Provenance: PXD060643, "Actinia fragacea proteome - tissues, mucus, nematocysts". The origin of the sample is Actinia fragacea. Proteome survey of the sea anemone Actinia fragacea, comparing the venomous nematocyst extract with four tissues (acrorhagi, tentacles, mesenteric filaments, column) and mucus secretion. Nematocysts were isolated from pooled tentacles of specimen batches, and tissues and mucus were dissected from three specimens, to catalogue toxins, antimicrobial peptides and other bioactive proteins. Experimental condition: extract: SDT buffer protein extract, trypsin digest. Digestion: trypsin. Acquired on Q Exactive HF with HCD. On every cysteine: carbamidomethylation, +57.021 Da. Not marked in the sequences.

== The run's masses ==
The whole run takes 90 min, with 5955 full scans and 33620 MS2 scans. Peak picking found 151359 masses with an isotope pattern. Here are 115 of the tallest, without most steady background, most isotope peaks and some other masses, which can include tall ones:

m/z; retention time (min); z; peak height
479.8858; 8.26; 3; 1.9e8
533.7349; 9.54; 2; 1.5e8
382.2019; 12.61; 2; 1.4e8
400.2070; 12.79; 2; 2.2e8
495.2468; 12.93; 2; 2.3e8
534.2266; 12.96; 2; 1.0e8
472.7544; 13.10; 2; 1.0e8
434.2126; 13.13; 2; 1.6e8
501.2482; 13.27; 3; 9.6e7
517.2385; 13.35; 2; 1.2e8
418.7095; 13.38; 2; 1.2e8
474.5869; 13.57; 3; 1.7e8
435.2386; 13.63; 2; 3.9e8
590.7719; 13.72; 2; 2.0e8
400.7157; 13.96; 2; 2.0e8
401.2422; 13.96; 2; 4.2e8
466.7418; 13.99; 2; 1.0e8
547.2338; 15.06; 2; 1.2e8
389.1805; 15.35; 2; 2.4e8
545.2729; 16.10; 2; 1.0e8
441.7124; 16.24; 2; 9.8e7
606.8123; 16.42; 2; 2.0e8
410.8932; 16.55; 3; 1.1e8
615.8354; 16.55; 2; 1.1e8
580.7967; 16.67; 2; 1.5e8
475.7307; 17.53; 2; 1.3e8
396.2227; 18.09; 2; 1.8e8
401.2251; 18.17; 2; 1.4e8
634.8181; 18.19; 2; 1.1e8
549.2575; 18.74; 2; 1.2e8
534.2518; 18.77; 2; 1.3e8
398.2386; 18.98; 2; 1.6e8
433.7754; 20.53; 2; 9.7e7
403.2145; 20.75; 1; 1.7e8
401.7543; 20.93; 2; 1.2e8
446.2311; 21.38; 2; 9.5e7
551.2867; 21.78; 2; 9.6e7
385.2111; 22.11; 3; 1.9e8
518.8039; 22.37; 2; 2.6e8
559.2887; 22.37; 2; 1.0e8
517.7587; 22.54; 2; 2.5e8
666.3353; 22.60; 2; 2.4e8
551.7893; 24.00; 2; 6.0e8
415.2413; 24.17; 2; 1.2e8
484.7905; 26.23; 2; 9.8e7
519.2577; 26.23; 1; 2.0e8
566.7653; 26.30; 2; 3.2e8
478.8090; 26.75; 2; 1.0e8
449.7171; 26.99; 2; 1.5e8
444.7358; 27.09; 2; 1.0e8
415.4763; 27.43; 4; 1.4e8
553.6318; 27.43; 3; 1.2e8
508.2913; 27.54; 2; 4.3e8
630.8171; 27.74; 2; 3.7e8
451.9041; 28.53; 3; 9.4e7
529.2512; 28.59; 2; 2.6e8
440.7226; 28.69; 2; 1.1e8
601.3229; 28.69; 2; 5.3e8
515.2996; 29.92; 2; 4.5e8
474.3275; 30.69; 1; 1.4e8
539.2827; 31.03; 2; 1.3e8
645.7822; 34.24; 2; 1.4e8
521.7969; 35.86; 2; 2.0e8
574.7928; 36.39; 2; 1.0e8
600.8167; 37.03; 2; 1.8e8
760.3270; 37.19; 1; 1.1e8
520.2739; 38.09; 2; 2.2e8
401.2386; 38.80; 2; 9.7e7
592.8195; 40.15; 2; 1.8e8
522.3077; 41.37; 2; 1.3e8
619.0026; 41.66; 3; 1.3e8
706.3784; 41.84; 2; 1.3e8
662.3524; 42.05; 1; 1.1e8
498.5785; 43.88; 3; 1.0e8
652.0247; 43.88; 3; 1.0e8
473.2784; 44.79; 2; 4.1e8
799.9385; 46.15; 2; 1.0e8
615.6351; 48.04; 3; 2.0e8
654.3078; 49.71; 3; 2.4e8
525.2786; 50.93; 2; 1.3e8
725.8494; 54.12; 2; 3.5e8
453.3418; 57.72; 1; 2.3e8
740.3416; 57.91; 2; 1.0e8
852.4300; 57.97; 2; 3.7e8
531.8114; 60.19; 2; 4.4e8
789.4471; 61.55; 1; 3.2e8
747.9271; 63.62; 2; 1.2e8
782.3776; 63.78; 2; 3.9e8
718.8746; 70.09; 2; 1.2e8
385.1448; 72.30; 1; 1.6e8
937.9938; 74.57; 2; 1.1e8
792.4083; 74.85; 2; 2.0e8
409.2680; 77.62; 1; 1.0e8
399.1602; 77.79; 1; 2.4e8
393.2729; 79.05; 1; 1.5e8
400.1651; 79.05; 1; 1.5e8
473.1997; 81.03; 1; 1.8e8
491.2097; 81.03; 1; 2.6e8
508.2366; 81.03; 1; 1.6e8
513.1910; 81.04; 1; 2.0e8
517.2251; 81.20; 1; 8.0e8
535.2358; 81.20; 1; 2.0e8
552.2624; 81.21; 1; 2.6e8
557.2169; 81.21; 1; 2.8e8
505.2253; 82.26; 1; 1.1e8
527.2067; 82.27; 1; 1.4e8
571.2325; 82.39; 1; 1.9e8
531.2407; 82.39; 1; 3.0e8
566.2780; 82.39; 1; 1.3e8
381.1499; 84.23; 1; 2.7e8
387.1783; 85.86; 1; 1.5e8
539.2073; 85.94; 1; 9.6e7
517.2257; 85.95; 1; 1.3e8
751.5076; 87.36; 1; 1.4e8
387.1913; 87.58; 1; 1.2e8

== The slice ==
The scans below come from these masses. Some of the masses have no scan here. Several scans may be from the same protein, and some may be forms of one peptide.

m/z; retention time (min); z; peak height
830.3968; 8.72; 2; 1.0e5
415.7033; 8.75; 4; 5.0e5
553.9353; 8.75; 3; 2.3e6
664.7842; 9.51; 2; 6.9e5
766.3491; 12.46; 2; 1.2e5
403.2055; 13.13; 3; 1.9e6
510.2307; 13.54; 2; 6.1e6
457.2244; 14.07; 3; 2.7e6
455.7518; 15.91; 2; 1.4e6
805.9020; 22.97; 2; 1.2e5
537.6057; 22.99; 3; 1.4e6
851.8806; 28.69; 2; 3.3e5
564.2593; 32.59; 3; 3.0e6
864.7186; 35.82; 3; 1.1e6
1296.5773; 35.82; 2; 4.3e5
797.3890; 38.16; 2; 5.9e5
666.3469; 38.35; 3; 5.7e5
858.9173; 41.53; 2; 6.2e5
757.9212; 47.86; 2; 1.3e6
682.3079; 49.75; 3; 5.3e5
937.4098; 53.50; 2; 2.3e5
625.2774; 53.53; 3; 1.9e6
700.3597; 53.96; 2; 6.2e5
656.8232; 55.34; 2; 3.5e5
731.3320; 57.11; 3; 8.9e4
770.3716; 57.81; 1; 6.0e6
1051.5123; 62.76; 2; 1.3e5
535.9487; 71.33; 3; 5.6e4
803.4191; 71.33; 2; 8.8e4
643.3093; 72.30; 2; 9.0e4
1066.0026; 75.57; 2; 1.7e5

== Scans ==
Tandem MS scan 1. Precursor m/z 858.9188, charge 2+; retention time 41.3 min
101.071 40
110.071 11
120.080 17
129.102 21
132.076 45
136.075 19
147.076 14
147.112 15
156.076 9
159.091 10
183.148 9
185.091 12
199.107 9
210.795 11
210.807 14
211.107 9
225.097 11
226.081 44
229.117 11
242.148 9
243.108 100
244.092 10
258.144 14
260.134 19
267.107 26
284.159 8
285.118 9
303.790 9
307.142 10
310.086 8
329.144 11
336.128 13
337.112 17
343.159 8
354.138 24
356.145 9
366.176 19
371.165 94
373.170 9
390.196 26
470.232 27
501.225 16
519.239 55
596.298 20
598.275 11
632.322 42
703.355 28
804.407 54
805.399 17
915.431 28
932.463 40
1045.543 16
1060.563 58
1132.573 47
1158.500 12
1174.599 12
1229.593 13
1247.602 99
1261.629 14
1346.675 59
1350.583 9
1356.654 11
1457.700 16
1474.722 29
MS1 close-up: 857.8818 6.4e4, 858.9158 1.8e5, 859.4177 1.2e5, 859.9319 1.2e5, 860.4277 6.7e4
Matches:
- NQQVDSLQTAIENEK: high, 99%
Peak identities: 243.108 b2, 1247.602 y11, 371.165 b3, 1346.675 y12, 519.239 y4, 804.407 y7, 1132.573 y10, 226.081 b2-NH3, 632.322 y5, 932.463 y8, 101.071 immonium Q, 1474.722 y13, 703.355 y6, 915.431 y8-NH3, 470.232 b4, 390.196 y3, 354.138 b3-NH3, 129.102 y1-H2O, 501.225 y4-H2O, 1045.543 y9, 1457.700 y13-NH3, 147.112 y1, 258.144 y2-H2O, 1229.593 y11-H2O, 225.097 b2-H2O, 244.092 EN internal, 373.170 y3-NH3, 242.148 LQ internal, 343.159 QVD internal

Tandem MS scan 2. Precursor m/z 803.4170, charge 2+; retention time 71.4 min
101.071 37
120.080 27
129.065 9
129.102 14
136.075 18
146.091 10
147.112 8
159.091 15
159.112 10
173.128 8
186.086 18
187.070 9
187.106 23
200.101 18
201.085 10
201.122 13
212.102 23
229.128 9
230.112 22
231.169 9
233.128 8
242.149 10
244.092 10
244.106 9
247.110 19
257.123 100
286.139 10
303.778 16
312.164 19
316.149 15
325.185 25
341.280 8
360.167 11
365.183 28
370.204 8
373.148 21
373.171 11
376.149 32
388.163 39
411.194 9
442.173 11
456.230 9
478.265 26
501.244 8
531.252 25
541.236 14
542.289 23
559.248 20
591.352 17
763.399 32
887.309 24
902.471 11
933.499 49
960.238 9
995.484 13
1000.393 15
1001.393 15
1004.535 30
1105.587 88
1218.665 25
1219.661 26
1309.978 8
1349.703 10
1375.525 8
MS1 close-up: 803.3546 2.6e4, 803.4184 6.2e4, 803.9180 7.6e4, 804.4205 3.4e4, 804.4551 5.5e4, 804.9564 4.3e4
Matches:
- AGQMITAGIGDILSMK: high, 99%
Peak identities: 257.123 b3, 1105.587 y11, 933.499 y9, 388.163 b4, 101.071 a2, 763.399 y7, 1004.535 y10, 365.183 y3, 478.265 y4, 1219.661 y12 13C, 1218.665 y12, 212.102 TAG-H2O internal, 230.112 TAG internal, 186.086 GQ internal, 591.352 y5, 129.102 y1-H2O, 201.122 LS internal, 360.167 a4, 1349.703 y13, 242.149 AGI internal, 286.139 IGD internal, 129.065 b2, 229.128 a3, 501.244 b5, 173.128 LS-CO internal, 147.112 y1

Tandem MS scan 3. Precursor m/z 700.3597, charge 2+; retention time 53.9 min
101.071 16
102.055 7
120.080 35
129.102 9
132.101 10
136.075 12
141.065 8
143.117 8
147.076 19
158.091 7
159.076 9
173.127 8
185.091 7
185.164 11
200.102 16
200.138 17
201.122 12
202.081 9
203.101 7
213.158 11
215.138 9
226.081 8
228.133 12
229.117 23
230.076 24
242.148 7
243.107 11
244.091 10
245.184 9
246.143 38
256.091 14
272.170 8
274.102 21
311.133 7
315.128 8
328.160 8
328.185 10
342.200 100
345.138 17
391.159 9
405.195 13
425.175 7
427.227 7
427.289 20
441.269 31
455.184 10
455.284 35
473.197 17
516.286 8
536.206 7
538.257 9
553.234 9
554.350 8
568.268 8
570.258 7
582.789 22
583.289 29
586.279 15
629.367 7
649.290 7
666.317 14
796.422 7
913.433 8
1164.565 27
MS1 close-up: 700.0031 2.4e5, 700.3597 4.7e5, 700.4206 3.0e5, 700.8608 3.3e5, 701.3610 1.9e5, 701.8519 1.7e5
Matches:
- GTDAQIQQAQNLI: high, 99%
Peak identities: 342.200 y3-NH3, 274.102 b3, 473.197 b5, 345.138 b4, 101.071 immonium Q, 586.279 b6, 256.091 b3-H2O, 132.101 y1, 455.184 b5-H2O, 159.076 b2, 245.184 y2, 141.065 b2-H2O, 315.128 DAQ internal, 913.433 b9, 568.268 b6-H2O, 328.160 QQA internal, 427.227 AQNL internal

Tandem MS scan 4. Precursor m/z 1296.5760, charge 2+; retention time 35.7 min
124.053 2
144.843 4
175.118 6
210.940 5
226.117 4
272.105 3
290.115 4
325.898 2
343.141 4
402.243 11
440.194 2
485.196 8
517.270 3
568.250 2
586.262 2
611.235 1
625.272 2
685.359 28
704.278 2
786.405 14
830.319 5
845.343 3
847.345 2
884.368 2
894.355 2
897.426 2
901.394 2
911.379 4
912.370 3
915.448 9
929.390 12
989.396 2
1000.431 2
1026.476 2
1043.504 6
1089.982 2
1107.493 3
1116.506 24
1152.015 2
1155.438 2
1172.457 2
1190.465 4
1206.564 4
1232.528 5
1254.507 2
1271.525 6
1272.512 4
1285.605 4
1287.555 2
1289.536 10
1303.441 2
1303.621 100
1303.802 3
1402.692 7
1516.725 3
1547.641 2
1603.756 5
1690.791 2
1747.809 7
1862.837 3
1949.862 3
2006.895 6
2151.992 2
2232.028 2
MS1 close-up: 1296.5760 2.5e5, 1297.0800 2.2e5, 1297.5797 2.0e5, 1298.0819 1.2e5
Matches:
- MGTAPQGSDGSSNVPYQETPADQVR: high, 99%
Peak identities: 1303.621 y11, 685.359 y6, 1116.506 y21++, 786.405 y7, 402.243 y3, 1289.536 b14, 915.448 y8, 485.196 PQGSD internal, 1402.692 y12, 1747.809 y16, 175.118 y1, 1043.504 y9, 2006.895 y19, 1271.525 b14-H2O, 1603.756 y14, 1206.564 y10, 290.115 b3, 1272.512 b14-NH3, 226.117 PQ internal, 1285.605 y11-H2O, 343.141 b4-H2O, 1190.465 b13, 1862.837 y17, 272.105 b3-H2O, 845.343 b9, 1516.725 y13, 517.270 y4, 1107.493 y21-H2O++, 1949.862 y18, 568.250 b6-H2O, 1152.015 y22++, 1026.476 y9-NH3, 625.272 b7-H2O, 989.396 b11, 1690.791 y15, 586.262 b6, 1172.457 b13-H2O, 440.194 b5-H2O

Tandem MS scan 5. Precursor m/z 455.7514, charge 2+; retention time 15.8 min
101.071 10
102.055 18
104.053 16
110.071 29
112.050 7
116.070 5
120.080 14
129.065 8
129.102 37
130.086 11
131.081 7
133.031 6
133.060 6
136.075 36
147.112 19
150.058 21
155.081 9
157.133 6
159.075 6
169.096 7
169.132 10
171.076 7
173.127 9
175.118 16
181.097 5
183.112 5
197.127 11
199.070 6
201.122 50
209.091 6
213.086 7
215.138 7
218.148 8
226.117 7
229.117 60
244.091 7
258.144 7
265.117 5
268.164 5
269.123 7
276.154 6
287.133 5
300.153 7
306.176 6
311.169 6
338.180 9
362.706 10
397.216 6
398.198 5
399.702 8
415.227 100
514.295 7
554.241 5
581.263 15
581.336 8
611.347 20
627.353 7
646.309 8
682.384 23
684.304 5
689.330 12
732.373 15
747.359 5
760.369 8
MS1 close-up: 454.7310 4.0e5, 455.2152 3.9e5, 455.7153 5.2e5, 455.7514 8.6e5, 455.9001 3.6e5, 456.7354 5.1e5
Matches:
- VEAPVPGNK: high, 99%
Peak identities: 415.227 y4, 229.117 b2, 201.122 a2, 129.102 y1-H2O, 682.384 y7, 611.347 y6, 147.112 y1, 102.055 immonium E, 130.086 y1-NH3, 300.153 b3, 514.295 y5, 269.123 PGN internal, 306.176 y6++, 397.216 y4-H2O, 398.198 y4-NH3, 747.359 b8-NH3, 268.164 APV internal

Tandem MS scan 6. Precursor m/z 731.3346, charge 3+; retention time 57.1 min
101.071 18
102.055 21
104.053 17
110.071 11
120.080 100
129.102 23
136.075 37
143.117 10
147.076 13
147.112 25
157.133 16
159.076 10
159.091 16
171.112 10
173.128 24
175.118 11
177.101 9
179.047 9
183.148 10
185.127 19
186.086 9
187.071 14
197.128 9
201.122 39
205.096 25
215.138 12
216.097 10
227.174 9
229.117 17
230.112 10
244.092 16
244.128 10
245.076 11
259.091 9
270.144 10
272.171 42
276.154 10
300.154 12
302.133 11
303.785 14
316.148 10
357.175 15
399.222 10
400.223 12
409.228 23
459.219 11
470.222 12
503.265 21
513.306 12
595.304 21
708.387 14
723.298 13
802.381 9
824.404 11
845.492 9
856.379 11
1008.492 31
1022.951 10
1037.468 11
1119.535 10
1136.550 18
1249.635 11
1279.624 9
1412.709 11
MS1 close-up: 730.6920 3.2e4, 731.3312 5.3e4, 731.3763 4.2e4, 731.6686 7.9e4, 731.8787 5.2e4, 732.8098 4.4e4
Matches:
- FGEGEEMYLQGNEIWHPR: high, 99%
Peak identities: 120.080 immonium F, 272.171 y2, 136.075 immonium Y, 1008.492 y8, 205.096 b2, 409.228 y3, 102.055 immonium E, 595.304 y4, 1136.550 y9, 101.071 immonium Q, 104.053 immonium M, 244.092 NE internal, 159.091 immonium W, 357.175 NEI internal, 187.071 GE internal, 708.387 y5, 175.118 y1, 110.071 immonium H, 1412.709 y11, 1249.635 y10, 1022.951 y17++, 1119.535 y9-NH3, 159.076 GE-CO internal, 216.097 NE-CO internal, 186.086 QG internal, 177.101 a2, 259.091 EE internal

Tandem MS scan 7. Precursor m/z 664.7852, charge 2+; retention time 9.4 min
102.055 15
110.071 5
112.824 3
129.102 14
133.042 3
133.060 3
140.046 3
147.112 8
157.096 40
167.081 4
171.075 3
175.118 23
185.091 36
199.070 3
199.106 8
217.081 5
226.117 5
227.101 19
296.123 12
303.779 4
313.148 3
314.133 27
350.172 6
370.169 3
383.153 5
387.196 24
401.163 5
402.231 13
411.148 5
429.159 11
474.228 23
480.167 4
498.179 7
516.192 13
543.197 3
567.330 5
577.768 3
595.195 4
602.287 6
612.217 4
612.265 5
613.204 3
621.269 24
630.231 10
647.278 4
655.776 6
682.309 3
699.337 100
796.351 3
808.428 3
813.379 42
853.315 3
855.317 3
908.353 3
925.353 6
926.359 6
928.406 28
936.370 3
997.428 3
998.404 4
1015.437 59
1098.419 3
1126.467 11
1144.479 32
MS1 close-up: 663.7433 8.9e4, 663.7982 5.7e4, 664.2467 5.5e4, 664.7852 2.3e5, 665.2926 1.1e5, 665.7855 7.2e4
Matches:
- SPESDNPQSPDR: high, 99%
Peak identities: 699.337 y6, 1015.437 y9, 813.379 y7, 157.096 a2, 185.091 b2, 1144.479 y10, 928.406 y8, 314.133 b3, 621.269 y11++, 387.196 y3, 175.118 y1, 474.228 y4, 227.101 PE internal, 102.055 immonium E, 516.192 b5, 296.123 b3-H2O, 429.159 PESD internal, 1126.467 y10-H2O, 630.231 b6, 199.106 PE-CO internal, 498.179 b5-H2O, 655.776 parent-H2O++, 350.172 y6++, 926.359 b9-NH3 13C, 602.287 y5, 925.353 b9-NH3, 401.163 b4, 612.265 y11-H2O++, 226.117 PQ internal, 217.081 ES internal, 383.153 b4-H2O, 998.404 y9-NH3, 167.081 b2-H2O, 612.217 b6-H2O, 543.197 PESDN internal, 613.204 b6-NH3, 313.148 PQS internal, 199.070 ES-H2O internal, 370.169 y3-NH3, 997.428 y9-H2O, 682.309 y6-NH3, 796.351 y7-NH3

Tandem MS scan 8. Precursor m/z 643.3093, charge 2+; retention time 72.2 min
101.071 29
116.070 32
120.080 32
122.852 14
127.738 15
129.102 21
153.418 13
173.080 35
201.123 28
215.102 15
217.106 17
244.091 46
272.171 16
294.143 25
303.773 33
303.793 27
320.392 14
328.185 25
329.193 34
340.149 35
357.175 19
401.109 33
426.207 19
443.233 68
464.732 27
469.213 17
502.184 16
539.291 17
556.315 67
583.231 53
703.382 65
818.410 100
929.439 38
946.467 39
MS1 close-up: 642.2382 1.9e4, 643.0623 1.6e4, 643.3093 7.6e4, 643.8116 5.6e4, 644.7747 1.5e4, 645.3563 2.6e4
Matches:
- (pyro)-QDIQDFLNGPR: high, 99%
Peak identities: 818.410 y7, 443.233 y4, 556.315 y5, 703.382 y6, 583.231 b5, 244.091 QD internal, 946.467 y8, 929.439 y8-NH3, 340.149 b3, 329.193 y3, 120.080 immonium F, 101.071 immonium Q, 464.732 y8-H2O++, 426.207 y4-NH3, 357.175 DIQ internal, 539.291 y5-NH3, 272.171 y2

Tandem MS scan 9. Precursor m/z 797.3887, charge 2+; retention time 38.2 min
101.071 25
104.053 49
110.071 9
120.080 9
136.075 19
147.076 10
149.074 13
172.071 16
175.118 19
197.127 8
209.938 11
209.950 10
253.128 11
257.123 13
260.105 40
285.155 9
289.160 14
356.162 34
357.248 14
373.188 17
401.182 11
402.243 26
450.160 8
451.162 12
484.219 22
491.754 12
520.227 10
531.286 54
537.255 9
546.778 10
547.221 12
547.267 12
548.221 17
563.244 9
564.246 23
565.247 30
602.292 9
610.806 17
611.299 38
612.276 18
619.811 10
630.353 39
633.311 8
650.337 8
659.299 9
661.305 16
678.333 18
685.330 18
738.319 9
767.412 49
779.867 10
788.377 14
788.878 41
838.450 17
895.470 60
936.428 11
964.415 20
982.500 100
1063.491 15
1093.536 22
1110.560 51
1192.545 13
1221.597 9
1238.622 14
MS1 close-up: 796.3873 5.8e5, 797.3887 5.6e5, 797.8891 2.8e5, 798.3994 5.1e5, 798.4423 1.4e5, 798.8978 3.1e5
Matches:
- (pyro)-QIMQQSGAHVELNR: high, 99%
Peak identities: 982.500 y9, 895.470 y8, 531.286 y4, 1110.560 y10, 104.053 immonium M, 767.412 y6, 788.878 parent-NH3++, 260.105 MQ internal, 630.353 y5, 611.299 y11-NH3++, 356.162 b3, 402.243 y3, 101.071 immonium Q, 1093.536 y10-NH3, 484.219 b4, 175.118 y1, 612.276 b5, 685.330 y12++, 373.188 IMQ internal, 838.450 y7, 610.806 y11-H2O++, 1063.491 b10, 289.160 y2, 788.377 parent-H2O++, 1238.622 y11, 257.123 QQ internal, 1192.545 b11, 547.267 y10-NH3++, 491.754 y9++, 619.811 y11++, 546.778 y10-H2O++, 1221.597 y11-NH3, 738.319 b7-H2O, 110.071 immonium H, 197.127 a2

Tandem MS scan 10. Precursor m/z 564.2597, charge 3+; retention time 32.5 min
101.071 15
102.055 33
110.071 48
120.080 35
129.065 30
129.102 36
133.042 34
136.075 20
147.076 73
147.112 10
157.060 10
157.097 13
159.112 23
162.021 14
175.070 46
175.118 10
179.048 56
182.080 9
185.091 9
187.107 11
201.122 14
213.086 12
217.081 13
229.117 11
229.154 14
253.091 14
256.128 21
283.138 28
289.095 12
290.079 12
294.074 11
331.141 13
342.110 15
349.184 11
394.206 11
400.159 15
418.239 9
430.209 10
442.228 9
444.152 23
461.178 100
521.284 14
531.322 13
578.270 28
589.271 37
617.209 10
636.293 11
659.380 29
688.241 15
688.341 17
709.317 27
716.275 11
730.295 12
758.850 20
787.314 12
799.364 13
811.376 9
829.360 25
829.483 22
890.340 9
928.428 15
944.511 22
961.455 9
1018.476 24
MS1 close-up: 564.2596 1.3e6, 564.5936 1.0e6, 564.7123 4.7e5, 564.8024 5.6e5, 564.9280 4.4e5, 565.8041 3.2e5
Matches:
- SSVFDHGCIVKPGQC: high, 99%
Peak identities: 461.178 y4, 147.076 a2, 179.048 y1, 110.071 immonium H, 175.070 b2, 589.271 y5, 120.080 immonium F, 133.042 immonium C(cam), 283.138 PGQ internal, 578.270 y10++, 709.317 y12++, 1018.476 y9, 444.152 y4-NH3, 159.112 SV-CO internal, 256.128 b3-H2O, 758.850 y13++, 688.341 y6, 101.071 immonium Q, 400.159 FDH internal, 253.091 DH internal, 331.141 GCI internal, 289.095 y2-H2O, 290.079 y2-NH3, 187.107 SV internal, 157.060 b2-H2O, 430.209 GCIV internal, 961.455 y8, 890.340 b8

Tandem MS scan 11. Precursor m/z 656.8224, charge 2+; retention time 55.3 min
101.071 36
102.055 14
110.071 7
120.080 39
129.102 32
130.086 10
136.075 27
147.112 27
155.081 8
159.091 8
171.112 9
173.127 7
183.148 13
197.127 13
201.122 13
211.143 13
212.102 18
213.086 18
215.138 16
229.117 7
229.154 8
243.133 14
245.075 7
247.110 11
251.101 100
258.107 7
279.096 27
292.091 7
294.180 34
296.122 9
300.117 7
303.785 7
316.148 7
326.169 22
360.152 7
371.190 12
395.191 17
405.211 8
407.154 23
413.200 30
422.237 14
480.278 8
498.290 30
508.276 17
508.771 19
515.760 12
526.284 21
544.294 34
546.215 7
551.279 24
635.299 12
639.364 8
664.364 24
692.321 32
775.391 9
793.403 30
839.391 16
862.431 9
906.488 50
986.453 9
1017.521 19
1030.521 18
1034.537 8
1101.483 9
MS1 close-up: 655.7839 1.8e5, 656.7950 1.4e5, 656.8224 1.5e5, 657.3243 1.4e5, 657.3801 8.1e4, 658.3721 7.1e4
Matches:
- DYQLEIEQFK: high, 99%
Peak identities: 251.101 a2, 906.488 y7, 120.080 immonium F, 101.071 immonium Q, 294.180 y2, 129.102 y1-H2O, 793.403 y6, 147.112 y1, 136.075 immonium Y, 279.096 b2, 664.364 y5, 551.279 y4, 407.154 b3, 508.771 y8-H2O++, 1017.521 y8-NH3, 215.138 LE-CO internal, 422.237 y3, 102.055 immonium E, 243.133 LE internal, 371.190 QLE internal, 130.086 y1-NH3, 775.391 y6-H2O, 1034.537 y8, 405.211 y3-NH3, 258.107 EQ internal

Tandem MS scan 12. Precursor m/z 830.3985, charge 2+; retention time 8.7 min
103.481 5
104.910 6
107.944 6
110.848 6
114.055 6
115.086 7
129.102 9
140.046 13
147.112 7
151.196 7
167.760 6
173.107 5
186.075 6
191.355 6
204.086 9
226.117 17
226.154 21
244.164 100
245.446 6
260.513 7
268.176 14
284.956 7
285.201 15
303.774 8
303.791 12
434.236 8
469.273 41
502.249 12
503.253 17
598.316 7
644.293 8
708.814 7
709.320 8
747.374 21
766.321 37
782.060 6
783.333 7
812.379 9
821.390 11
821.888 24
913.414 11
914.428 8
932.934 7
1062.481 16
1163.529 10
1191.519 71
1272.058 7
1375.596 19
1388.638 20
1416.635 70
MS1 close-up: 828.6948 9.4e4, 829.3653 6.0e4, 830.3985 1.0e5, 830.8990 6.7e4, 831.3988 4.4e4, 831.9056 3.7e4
Matches:
- KRPYSDEGEEPQPK: fairly high, 90%
Peak identities: 244.164 y2, 1191.519 b10, 1416.635 b12, 469.273 y4, 821.888 parent-NH3++, 226.154 y2-H2O, 747.374 b6, 1388.638 a12, 1375.596 y12, 226.117 PQ internal, 1062.481 b9, 285.201 b2, 268.176 b2-NH3, 913.414 y8, 821.390 parent-H2O++, 1163.529 a10, 129.102 y1-H2O, 709.320 b12++ 13C, 147.112 y1, 708.814 b12++, 598.316 y5

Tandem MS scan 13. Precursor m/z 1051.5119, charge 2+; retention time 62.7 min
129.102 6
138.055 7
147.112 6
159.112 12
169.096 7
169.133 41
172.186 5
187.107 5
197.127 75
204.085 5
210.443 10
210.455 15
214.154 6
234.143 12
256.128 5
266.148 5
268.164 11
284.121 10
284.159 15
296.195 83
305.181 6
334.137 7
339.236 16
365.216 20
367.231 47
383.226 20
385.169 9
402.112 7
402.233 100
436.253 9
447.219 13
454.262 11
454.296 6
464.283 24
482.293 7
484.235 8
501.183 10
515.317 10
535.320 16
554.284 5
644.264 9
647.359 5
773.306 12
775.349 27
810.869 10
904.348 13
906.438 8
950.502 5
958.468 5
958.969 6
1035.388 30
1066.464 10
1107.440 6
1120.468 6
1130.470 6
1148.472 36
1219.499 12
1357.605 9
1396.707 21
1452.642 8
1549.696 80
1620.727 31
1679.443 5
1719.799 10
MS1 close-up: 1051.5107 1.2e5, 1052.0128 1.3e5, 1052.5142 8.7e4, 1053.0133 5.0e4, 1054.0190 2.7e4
Matches:
- SVPVVAPGETVCEMMIPASK: high, 99%
Peak identities: 402.233 y4, 296.195 VPV internal, 1549.696 y14, 197.127 VP internal, 367.231 PVVA internal, 169.133 VP-CO internal, 1620.727 y15, 775.349 y14++, 464.283 b5-H2O, 383.226 b4, 365.216 b4-H2O, 535.320 b6-H2O, 284.159 b3, 234.143 y2, 159.112 a2, 268.164 VAP internal, 1066.464 y9, 515.317 y5, 1719.799 y16, 810.869 y15++, 284.121 PGE internal, 644.264 PGETVC internal, 385.169 PGET internal, 906.438 y8, 484.235 PGETV internal, 1452.642 y13, 169.096 b2-H2O, 482.293 b5, 958.969 y18++ 13C, 305.181 y3, 454.296 a5, 129.102 y1-H2O, 147.112 y1, 256.128 PAS internal, 187.107 b2, 266.148 b3-H2O, 958.468 y18++

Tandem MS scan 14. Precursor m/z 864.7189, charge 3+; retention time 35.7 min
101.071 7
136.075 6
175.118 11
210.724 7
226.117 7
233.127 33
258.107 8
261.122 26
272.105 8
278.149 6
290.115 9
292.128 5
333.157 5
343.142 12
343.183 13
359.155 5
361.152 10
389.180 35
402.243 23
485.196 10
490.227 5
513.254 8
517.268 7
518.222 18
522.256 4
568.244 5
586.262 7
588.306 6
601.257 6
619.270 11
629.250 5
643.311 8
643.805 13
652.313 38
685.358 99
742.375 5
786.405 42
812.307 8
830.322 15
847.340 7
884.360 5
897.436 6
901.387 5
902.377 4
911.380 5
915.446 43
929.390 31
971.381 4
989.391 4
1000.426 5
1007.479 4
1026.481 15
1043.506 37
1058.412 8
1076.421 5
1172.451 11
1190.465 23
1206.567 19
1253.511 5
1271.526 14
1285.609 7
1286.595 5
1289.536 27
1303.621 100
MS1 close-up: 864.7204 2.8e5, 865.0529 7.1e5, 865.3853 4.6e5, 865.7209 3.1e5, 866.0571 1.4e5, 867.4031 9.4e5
Same neutral mass as scan 4, at another charge and at about the same time. Shared peaks include scan 4's y3, y4, y6, y7, y8, y9, y10 and y11.
Matches:
- MGTAPQGSDGSSNVPYQETPADQVR: high, 99%
Peak identities: 1303.621 y11, 685.358 y6, 915.446 y8, 786.405 y7, 652.313 y11++, 1043.506 y9, 389.180 PYQ internal, 233.127 PY-CO internal, 1289.536 b14, 261.122 PY internal, 1190.465 b13, 402.243 y3, 1206.567 y10, 518.222 PYQE internal, 1026.481 y9-NH3, 1271.526 b14-H2O, 343.183 y6++, 643.805 y11-NH3++, 343.142 b4-H2O, 619.270 PYQET internal, 175.118 y1, 1172.451 b13-H2O, 485.196 PQGSD internal, 361.152 b4, 290.115 b3, 513.254 y9-H2O++, 643.311 y11-H2O++, 1058.412 b12-H2O, 272.105 b3-H2O, 258.107 QE internal, 101.071 immonium Q, 517.268 y4, 226.117 PQ internal, 1285.609 y11-H2O, 586.262 b6, 136.075 immonium Y, 897.436 y8-H2O, 588.306 y5, 1286.595 y11-NH3, 292.128 YQ internal, 1076.421 b12, 359.155 QET internal, 333.157 a4, 989.391 b11, 971.381 b11-H2O, 522.256 y9++

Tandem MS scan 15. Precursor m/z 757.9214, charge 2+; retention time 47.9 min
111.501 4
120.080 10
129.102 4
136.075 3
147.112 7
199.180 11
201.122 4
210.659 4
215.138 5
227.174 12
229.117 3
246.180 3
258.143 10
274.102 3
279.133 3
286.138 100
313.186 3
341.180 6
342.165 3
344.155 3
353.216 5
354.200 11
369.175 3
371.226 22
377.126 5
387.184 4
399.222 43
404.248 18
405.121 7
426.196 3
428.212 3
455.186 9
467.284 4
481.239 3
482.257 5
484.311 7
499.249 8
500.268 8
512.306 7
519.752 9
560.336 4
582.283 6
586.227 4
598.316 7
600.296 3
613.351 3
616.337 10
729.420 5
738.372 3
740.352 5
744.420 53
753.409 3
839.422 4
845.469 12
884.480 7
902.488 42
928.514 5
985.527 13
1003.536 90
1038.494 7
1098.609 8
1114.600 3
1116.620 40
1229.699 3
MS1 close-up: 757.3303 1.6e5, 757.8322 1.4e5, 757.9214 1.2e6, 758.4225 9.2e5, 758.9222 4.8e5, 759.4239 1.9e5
Matches:
- GDLLITGTPSGVSAVK: high, 99%
Peak identities: 286.138 b3, 1003.536 y11, 744.420 y8, 399.222 b4, 902.488 y10, 1116.620 y12, 371.226 a4, 404.248 y4, 985.527 y11-H2O, 845.469 y9, 227.174 LL internal, 199.180 LL-CO internal, 258.143 a3, 499.249 PSGVSA internal, 1098.609 y12-H2O, 147.112 y1, 884.480 y10-H2O, 484.311 a5, 512.306 b5, 341.180 PSGV internal, 215.138 IT internal, 129.102 y1-H2O, 560.336 y6, 201.122 DL-CO internal, 613.351 b6, 1229.699 y13, 229.117 DL internal, 246.180 y2, 753.409 b8-H2O, 428.212 PSGVS internal

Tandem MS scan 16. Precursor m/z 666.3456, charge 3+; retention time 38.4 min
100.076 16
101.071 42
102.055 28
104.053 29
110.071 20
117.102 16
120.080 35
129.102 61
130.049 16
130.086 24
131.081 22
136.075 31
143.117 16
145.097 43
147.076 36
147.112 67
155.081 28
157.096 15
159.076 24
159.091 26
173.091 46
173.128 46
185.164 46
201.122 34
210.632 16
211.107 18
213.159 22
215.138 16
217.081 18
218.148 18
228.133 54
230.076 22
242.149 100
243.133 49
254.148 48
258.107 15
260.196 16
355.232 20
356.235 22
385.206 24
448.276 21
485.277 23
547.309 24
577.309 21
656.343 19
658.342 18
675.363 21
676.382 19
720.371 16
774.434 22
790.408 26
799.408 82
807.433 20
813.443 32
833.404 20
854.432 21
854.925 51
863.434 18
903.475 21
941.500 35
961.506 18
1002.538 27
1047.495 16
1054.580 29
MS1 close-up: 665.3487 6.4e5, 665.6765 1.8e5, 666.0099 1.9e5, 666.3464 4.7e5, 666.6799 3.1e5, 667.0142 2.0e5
Matches:
- ATVQGTQEQIQHVESTIK: high, 99%
Peak identities: 799.408 y14++, 147.112 y1, 129.102 y1-H2O, 854.925 y15-NH3++, 254.148 b3-H2O, 173.091 b2, 145.097 a2, 101.071 immonium Q, 941.500 y8, 813.443 y7, 1054.580 y9, 102.055 immonium E, 155.081 b2-H2O, 790.408 y14-H2O++, 130.086 y1-NH3, 577.309 y5, 448.276 y4, 854.432 y15-H2O++, 110.071 immonium H, 656.343 y11++, 676.382 y6, 863.434 y15++, 720.371 y12++, 260.196 y2

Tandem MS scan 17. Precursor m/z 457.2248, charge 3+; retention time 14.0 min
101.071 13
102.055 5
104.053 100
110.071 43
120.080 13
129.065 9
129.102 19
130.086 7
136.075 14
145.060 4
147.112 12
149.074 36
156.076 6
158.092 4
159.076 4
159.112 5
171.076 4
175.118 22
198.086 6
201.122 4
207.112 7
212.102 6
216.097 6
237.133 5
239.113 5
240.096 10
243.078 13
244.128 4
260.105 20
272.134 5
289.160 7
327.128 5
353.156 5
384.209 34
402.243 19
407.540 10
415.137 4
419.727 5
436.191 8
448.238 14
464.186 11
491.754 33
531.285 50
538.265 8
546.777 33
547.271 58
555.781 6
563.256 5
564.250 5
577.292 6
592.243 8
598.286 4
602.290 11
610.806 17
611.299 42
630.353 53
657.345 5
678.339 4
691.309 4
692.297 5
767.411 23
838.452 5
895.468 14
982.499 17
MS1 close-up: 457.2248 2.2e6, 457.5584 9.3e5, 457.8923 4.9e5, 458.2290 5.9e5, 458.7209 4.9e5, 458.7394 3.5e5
Against scan 9, the neutral mass is about 224.11 Da lighter. Recurring here: that scan's y3, y4, y5, y6, y7, y8, y9 and y9++. Shifted by that mass: scan 9's b4 to 260.105 (b2 here).
Matches:
- MQQSGAHVELNR: high, 99%
Peak identities: 104.053 immonium M, 547.271 y10-NH3++, 630.353 y5, 531.285 y4, 110.071 immonium H, 611.299 y11-NH3++, 384.209 y6++, 491.754 y9++, 546.777 y10-H2O++, 767.411 y6, 175.118 y1, 260.105 b2, 402.243 y3, 610.806 y11-H2O++, 982.499 y9, 895.468 y8, 448.238 y8++, 101.071 immonium Q, 243.078 b2-NH3, 129.065 GA internal, 289.160 y2, 198.086 QS-H2O internal, 216.097 QS internal, 555.781 y10++, 353.156 SGAH internal, 237.133 HV internal, 102.055 immonium E, 838.452 y7, 419.727 y7++, 272.134 y2-NH3, 145.060 SG internal, 158.092 y1-NH3

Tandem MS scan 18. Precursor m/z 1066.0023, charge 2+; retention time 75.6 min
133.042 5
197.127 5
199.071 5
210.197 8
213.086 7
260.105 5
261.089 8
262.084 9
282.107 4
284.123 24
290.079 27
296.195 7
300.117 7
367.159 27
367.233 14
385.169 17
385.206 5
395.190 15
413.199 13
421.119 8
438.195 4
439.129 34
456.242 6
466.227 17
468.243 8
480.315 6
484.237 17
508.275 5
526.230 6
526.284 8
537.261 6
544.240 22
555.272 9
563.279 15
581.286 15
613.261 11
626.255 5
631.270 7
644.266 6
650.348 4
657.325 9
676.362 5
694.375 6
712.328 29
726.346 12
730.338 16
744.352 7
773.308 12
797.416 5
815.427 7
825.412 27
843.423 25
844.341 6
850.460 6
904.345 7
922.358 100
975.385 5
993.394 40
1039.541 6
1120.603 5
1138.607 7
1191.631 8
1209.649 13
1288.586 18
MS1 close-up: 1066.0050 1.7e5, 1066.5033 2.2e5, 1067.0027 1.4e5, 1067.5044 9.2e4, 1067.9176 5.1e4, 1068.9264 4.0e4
Matches:
- IPDSLMSVPVVAPGETVCEM: fairly high, 90%
Peak identities: 922.358 y8, 993.394 y9, 439.129 y3, 825.412 b8-H2O, 290.079 CE internal, 843.423 b8, 284.123 PGE internal, 544.240 PDSLM internal, 1288.586 y12, 484.237 PGETV internal, 385.169 PGET internal, 395.190 b4-H2O, 367.233 PVVA internal, 1209.649 b12, 413.199 b4, 726.346 b7-H2O, 657.325 b6, 262.084 CE-CO internal, 261.089 y2-H2O, 1191.631 b12-H2O, 421.119 y3-H2O, 526.284 b5, 213.086 PD internal, 1138.607 b11, 904.345 y8-H2O, 815.427 a8, 296.195 VPV internal, 744.352 b7, 631.270 PDSLMS internal, 300.117 PDS internal, 644.266 PGETVC internal, 1039.541 b10, 1120.603 b11-H2O, 260.105 VC internal, 197.127 VP internal, 385.206 a4, 975.385 y9-H2O, 133.042 immonium C(cam), 508.275 b5-H2O, 282.107 PDS-H2O internal

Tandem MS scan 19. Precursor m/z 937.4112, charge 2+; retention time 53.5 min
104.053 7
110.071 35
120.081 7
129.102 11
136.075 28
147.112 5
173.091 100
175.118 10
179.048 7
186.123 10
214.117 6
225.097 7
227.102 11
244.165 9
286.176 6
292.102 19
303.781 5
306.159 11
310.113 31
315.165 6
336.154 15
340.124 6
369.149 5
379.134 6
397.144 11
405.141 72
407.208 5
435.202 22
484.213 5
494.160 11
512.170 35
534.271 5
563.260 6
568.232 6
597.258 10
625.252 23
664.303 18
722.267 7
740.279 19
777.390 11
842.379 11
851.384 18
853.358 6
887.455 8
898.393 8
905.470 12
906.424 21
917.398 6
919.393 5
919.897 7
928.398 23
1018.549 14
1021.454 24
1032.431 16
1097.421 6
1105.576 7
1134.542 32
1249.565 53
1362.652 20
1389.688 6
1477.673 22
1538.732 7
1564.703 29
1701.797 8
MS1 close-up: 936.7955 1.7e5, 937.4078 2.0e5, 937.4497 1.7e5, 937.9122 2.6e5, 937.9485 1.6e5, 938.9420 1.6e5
Matches:
- GDHSDIDLDEITQEMR: high, 99%
Peak identities: 1249.565 y10, 110.071 immonium H, 512.170 b5, 1134.542 y9, 310.113 b3, 1564.703 y13, 1021.454 y8, 625.252 b6, 928.398 parent-H2O++, 1477.673 y12, 435.202 y3, 906.424 y7, 1362.652 y11, 292.102 b3-H2O, 740.279 b7, 664.303 y5, 851.384 y14++, 306.159 y2, 842.379 y14-H2O++, 777.390 y6, 494.160 b5-H2O, 397.144 b4, 175.118 y1, 597.258 a6, 225.097 HS internal, 722.267 b7-H2O, 104.053 immonium M, 1097.421 b10, 379.134 b4-H2O, 853.358 b8, 563.260 y4, 340.124 DHS internal, 369.149 a4

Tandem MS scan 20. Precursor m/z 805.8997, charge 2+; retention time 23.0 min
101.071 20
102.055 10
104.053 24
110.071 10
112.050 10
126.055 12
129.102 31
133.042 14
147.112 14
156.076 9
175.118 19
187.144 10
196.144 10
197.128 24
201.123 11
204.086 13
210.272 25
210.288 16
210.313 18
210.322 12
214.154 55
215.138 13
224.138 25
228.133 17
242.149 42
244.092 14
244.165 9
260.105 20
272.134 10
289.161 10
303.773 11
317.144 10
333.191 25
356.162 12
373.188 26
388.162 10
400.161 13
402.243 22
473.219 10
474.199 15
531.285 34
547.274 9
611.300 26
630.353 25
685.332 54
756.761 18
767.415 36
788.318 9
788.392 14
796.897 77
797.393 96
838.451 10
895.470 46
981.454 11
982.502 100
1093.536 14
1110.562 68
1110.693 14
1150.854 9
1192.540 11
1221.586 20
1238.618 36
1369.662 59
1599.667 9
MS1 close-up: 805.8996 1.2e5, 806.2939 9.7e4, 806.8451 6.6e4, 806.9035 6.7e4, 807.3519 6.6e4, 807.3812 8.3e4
Against scan 9, this peptide measures about 17.02 Da heavier. Shared peaks include that scan's y5, y6, y7, y8, y9, y10, y11 and y12++. Moved by the same mass: scan 9's b3 to 373.188.
Matches:
- QIMQQSGAHVELNR: fairly high, 90%
Peak identities: 982.502 y9, 797.393 parent-NH3++, 796.897 parent-H2O++, 1110.562 y10, 1369.662 y12, 214.154 a2, 685.332 y12++, 895.470 y8, 242.149 b2, 1238.618 y11, 767.415 y6, 531.285 y4, 373.188 b3, 611.300 b5-H2O, 630.353 y5, 224.138 b2-H2O, 104.053 immonium M, 402.243 y3, 101.071 a1, 1221.586 y11-NH3, 260.105 MQ internal, 175.118 y1, 228.133 LN internal, 1093.536 y10-NH3, 356.162 b3-NH3, 1192.540 b11-NH3, 981.454 b9, 388.162 MQQ internal, 102.055 immonium E, 289.161 y2, 272.134 y2-NH3, 838.451 y7, 110.071 immonium H, 547.274 y10-NH3++

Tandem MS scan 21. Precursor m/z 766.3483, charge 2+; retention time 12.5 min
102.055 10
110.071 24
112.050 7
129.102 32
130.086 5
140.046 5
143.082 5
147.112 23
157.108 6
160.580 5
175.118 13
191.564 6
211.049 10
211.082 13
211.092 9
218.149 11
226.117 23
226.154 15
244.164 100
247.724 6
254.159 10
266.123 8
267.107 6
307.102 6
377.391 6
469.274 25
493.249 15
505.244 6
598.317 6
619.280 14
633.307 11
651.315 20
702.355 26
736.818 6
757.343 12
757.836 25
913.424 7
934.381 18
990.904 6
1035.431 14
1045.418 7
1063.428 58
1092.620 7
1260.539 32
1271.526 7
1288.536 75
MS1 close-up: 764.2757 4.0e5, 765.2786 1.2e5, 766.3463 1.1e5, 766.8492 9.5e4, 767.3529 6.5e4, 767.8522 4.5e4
Compared with scan 12, the neutral mass is about 128.10 Da lighter. Shared peaks include that scan's y1, y2, y4, y5 and y8. Shifted by that mass: scan 12's b6 to 619.280 (b5 here), b9 to 934.381 (b8 here), b10 to 1063.428 (b9 here), b12 to 1288.536 (b11 here).
Matches:
- RPYSDEGEEPQPK: fairly high, 90%
Peak identities: 244.164 y2, 1288.536 b11, 1063.428 b9, 129.102 y1-H2O, 1260.539 y11-H2O, 757.836 parent-NH3++, 469.274 y4, 147.112 y1, 226.117 PQ internal, 934.381 b8, 226.154 y2-H2O, 1035.431 a9, 619.280 b5, 757.343 parent-H2O++, 102.055 immonium E, 254.159 b2, 1045.418 b9-H2O, 913.424 y8, 598.317 y5, 130.086 y1-NH3

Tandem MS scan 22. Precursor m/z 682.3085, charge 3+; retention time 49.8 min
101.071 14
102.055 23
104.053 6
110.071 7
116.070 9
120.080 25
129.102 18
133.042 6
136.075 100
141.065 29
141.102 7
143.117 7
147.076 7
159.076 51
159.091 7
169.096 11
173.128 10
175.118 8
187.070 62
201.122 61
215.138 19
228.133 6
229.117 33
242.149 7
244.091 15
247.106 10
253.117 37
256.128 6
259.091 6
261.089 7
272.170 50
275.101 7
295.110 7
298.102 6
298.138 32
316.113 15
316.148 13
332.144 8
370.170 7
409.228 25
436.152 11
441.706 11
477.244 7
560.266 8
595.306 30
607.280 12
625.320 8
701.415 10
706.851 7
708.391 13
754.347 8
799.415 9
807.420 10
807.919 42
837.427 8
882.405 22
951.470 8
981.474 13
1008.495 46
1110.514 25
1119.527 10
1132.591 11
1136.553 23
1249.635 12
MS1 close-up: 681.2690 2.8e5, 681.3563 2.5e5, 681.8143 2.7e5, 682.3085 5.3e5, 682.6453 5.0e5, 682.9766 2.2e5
Against scan 6, the neutral mass is about 147.08 Da lighter. Recurring here: scan 6's y1, y2, y3, y4, y5, y8, y9 and y10.
Matches:
- GEGEEMYLQGNEIWHPR: high, 99%
Peak identities: 136.075 immonium Y, 187.070 b2, 159.076 a2, 272.170 y2, 1008.495 y8, 595.306 y4, 409.228 y3, 102.055 immonium E, 1136.553 y9, 244.091 b3, 316.113 EGE internal, 101.071 immonium Q, 708.391 y5, 1249.635 y10, 1119.527 y9-NH3, 175.118 y1, 837.427 y6, 951.470 y7, 625.320 y10++, 560.266 y9-NH3++, 110.071 immonium H, 242.149 LQ internal, 159.091 immonium W, 706.851 y11++, 261.089 EM internal, 295.110 MY internal, 104.053 immonium M, 298.102 EGE-H2O internal, 259.091 EE internal

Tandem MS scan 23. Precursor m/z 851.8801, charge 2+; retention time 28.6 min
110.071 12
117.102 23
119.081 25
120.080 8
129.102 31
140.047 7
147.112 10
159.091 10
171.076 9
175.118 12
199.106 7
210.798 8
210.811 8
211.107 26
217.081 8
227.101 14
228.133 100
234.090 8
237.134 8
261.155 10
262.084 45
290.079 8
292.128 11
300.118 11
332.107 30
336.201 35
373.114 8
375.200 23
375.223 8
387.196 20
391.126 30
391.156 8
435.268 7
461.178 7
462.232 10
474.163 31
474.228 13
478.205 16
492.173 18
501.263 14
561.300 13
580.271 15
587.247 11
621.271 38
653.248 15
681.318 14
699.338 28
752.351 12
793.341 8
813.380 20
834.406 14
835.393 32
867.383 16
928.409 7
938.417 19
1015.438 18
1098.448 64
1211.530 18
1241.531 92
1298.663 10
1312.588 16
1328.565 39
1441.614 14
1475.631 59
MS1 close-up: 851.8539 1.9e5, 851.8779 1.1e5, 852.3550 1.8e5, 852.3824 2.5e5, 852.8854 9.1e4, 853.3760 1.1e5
Against scan 7, this peptide measures about 374.19 Da heavier. Recurring here: that scan's y1, y3, y4, y6, y7, y8, y9 and y11++.
Matches:
- VQFSPESDNPQSPDR: high, 99%
Peak identities: 228.133 b2, 1241.531 y11, 1475.631 y13, 1328.565 y12, 621.271 y11++, 332.107 ESD internal, 699.338 y6, 211.107 b2-NH3, 375.200 b3, 387.196 y3, 813.380 y7, 1015.438 y9, 1211.530 b11-H2O, 227.101 PE internal, 474.228 y4, 175.118 y1, 300.118 SPD internal, 462.232 b4, 120.080 immonium F, 793.341 y14-H2O++, 217.081 ES internal, 199.106 PE-CO internal, 928.409 y8

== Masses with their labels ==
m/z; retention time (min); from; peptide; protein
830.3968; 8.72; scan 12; KRPYSDEGEEPQPK; Far upstream element-binding protein 3-like isoform X1 (A0A6P8H924)
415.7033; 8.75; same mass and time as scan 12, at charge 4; KRPYSDEGEEPQPK; Far upstream element-binding protein 3-like isoform X1 (A0A6P8H924)
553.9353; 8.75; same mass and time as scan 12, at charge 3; KRPYSDEGEEPQPK; Far upstream element-binding protein 3-like isoform X1 (A0A6P8H924)
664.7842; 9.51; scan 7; SPESDNPQSPDR; Far upstream element-binding protein 3-like isoform X1 (A0A6P8H924)
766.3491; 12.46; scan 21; RPYSDEGEEPQPK; Far upstream element-binding protein 3-like isoform X1 (A0A6P8H924)
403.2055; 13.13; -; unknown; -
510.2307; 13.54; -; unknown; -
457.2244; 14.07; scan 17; MQQSGAHVELNR; Far upstream element-binding protein 3-like isoform X1 (A0A6P8H924)
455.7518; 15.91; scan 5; VEAPVPGNK; Far upstream element-binding protein 3-like isoform X1 (A0A6P8H924)
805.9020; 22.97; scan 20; QIMQQSGAHVELNR; Far upstream element-binding protein 3-like isoform X1 (A0A6P8H924)
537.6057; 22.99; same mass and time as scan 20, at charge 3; QIMQQSGAHVELNR; Far upstream element-binding protein 3-like isoform X1 (A0A6P8H924)
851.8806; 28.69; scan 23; VQFSPESDNPQSPDR; Far upstream element-binding protein 3-like isoform X1 (A0A6P8H924)
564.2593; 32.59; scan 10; SSVFDHGCIVKPGQC; Uncharacterized protein LOC116290938 (A0A6P8HMQ5)
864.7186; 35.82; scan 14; MGTAPQGSDGSSNVPYQETPADQVR; Far upstream element-binding protein 3-like isoform X1 (A0A6P8H924)
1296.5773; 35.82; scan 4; MGTAPQGSDGSSNVPYQETPADQVR; Far upstream element-binding protein 3-like isoform X1 (A0A6P8H924)
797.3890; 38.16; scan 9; (pyro)-QIMQQSGAHVELNR; Far upstream element-binding protein 3-like isoform X1 (A0A6P8H924)
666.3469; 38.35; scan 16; ATVQGTQEQIQHVESTIK; Far upstream element-binding protein 3-like isoform X1 (A0A6P8H924)
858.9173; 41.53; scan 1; NQQVDSLQTAIENEK; ATP synthase subunit b (A0A6P8HAR8)
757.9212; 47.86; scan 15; GDLLITGTPSGVSAVK; Oxaloacetate tautomerase FAHD1, mitochondrial (A0A6P8IP75)
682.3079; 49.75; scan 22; GEGEEMYLQGNEIWHPR; Actin-binding LIM protein 3-like (A0A6P8IJP9)
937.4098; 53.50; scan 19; GDHSDIDLDEITQEMR; Actin-depolymerizing factor 3-like (A0A6P8HLX2)
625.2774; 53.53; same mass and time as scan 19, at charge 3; GDHSDIDLDEITQEMR; Actin-depolymerizing factor 3-like (A0A6P8HLX2)
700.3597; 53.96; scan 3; GTDAQIQQAQNLI; Far upstream element-binding protein 3-like isoform X1 (A0A6P8H924)
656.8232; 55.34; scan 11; DYQLEIEQFK; ATP synthase subunit b (A0A6P8HAR8)
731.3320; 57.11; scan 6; FGEGEEMYLQGNEIWHPR; Actin-binding LIM protein 3-like (A0A6P8IJP9)
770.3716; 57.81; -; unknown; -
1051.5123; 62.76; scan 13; SVPVVAPGETVCEMMIPASK; Far upstream element-binding protein 3-like isoform X1 (A0A6P8H924)
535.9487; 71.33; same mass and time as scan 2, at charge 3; AGQMITAGIGDILSMK; Oxaloacetate tautomerase FAHD1, mitochondrial (A0A6P8IP75)
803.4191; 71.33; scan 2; AGQMITAGIGDILSMK; Oxaloacetate tautomerase FAHD1, mitochondrial (A0A6P8IP75)
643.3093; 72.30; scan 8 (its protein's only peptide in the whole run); (pyro)-QDIQDFLNGPR; A disintegrin and metalloproteinase with thrombospondin motifs 6-like (A0A6P8I2U8) (rests on one peptide)
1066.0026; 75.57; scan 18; IPDSLMSVPVVAPGETVCEM; Far upstream element-binding protein 3-like isoform X1 (A0A6P8H924)

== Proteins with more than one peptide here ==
- Scans 1 and 11: 2 peptides of ATP synthase subunit b (LOC116289909, A0A6P8HAR8, Actinia tenebrosa). These scans cover residues 131-145 and 189-198 of its 241 residues.
- Scans 2 and 15: 2 peptides of Oxaloacetate tautomerase FAHD1, mitochondrial (LOC116303444, A0A6P8IP75, Actinia tenebrosa). These scans cover residues 180-211 of its 218 residues.
- Scans 3, 4, 5, 7, 9, 12, 13, 14, 16, 17, 18, 20, 21 and 23: 12 peptides of Far upstream element-binding protein 3-like isoform X1 (LOC116290080, A0A6P8H924, Actinia tenebrosa). These scans cover residues 37-75, 188-213, 335-349, 351-368, 395-403, 417-430 and 445-457 of its 663 residues.
- Scans 6 and 22: 2 peptides of Actin-binding LIM protein 3-like (LOC116301977, A0A6P8IJP9, Actinia tenebrosa). These scans cover residues 232-249 of its 458 residues.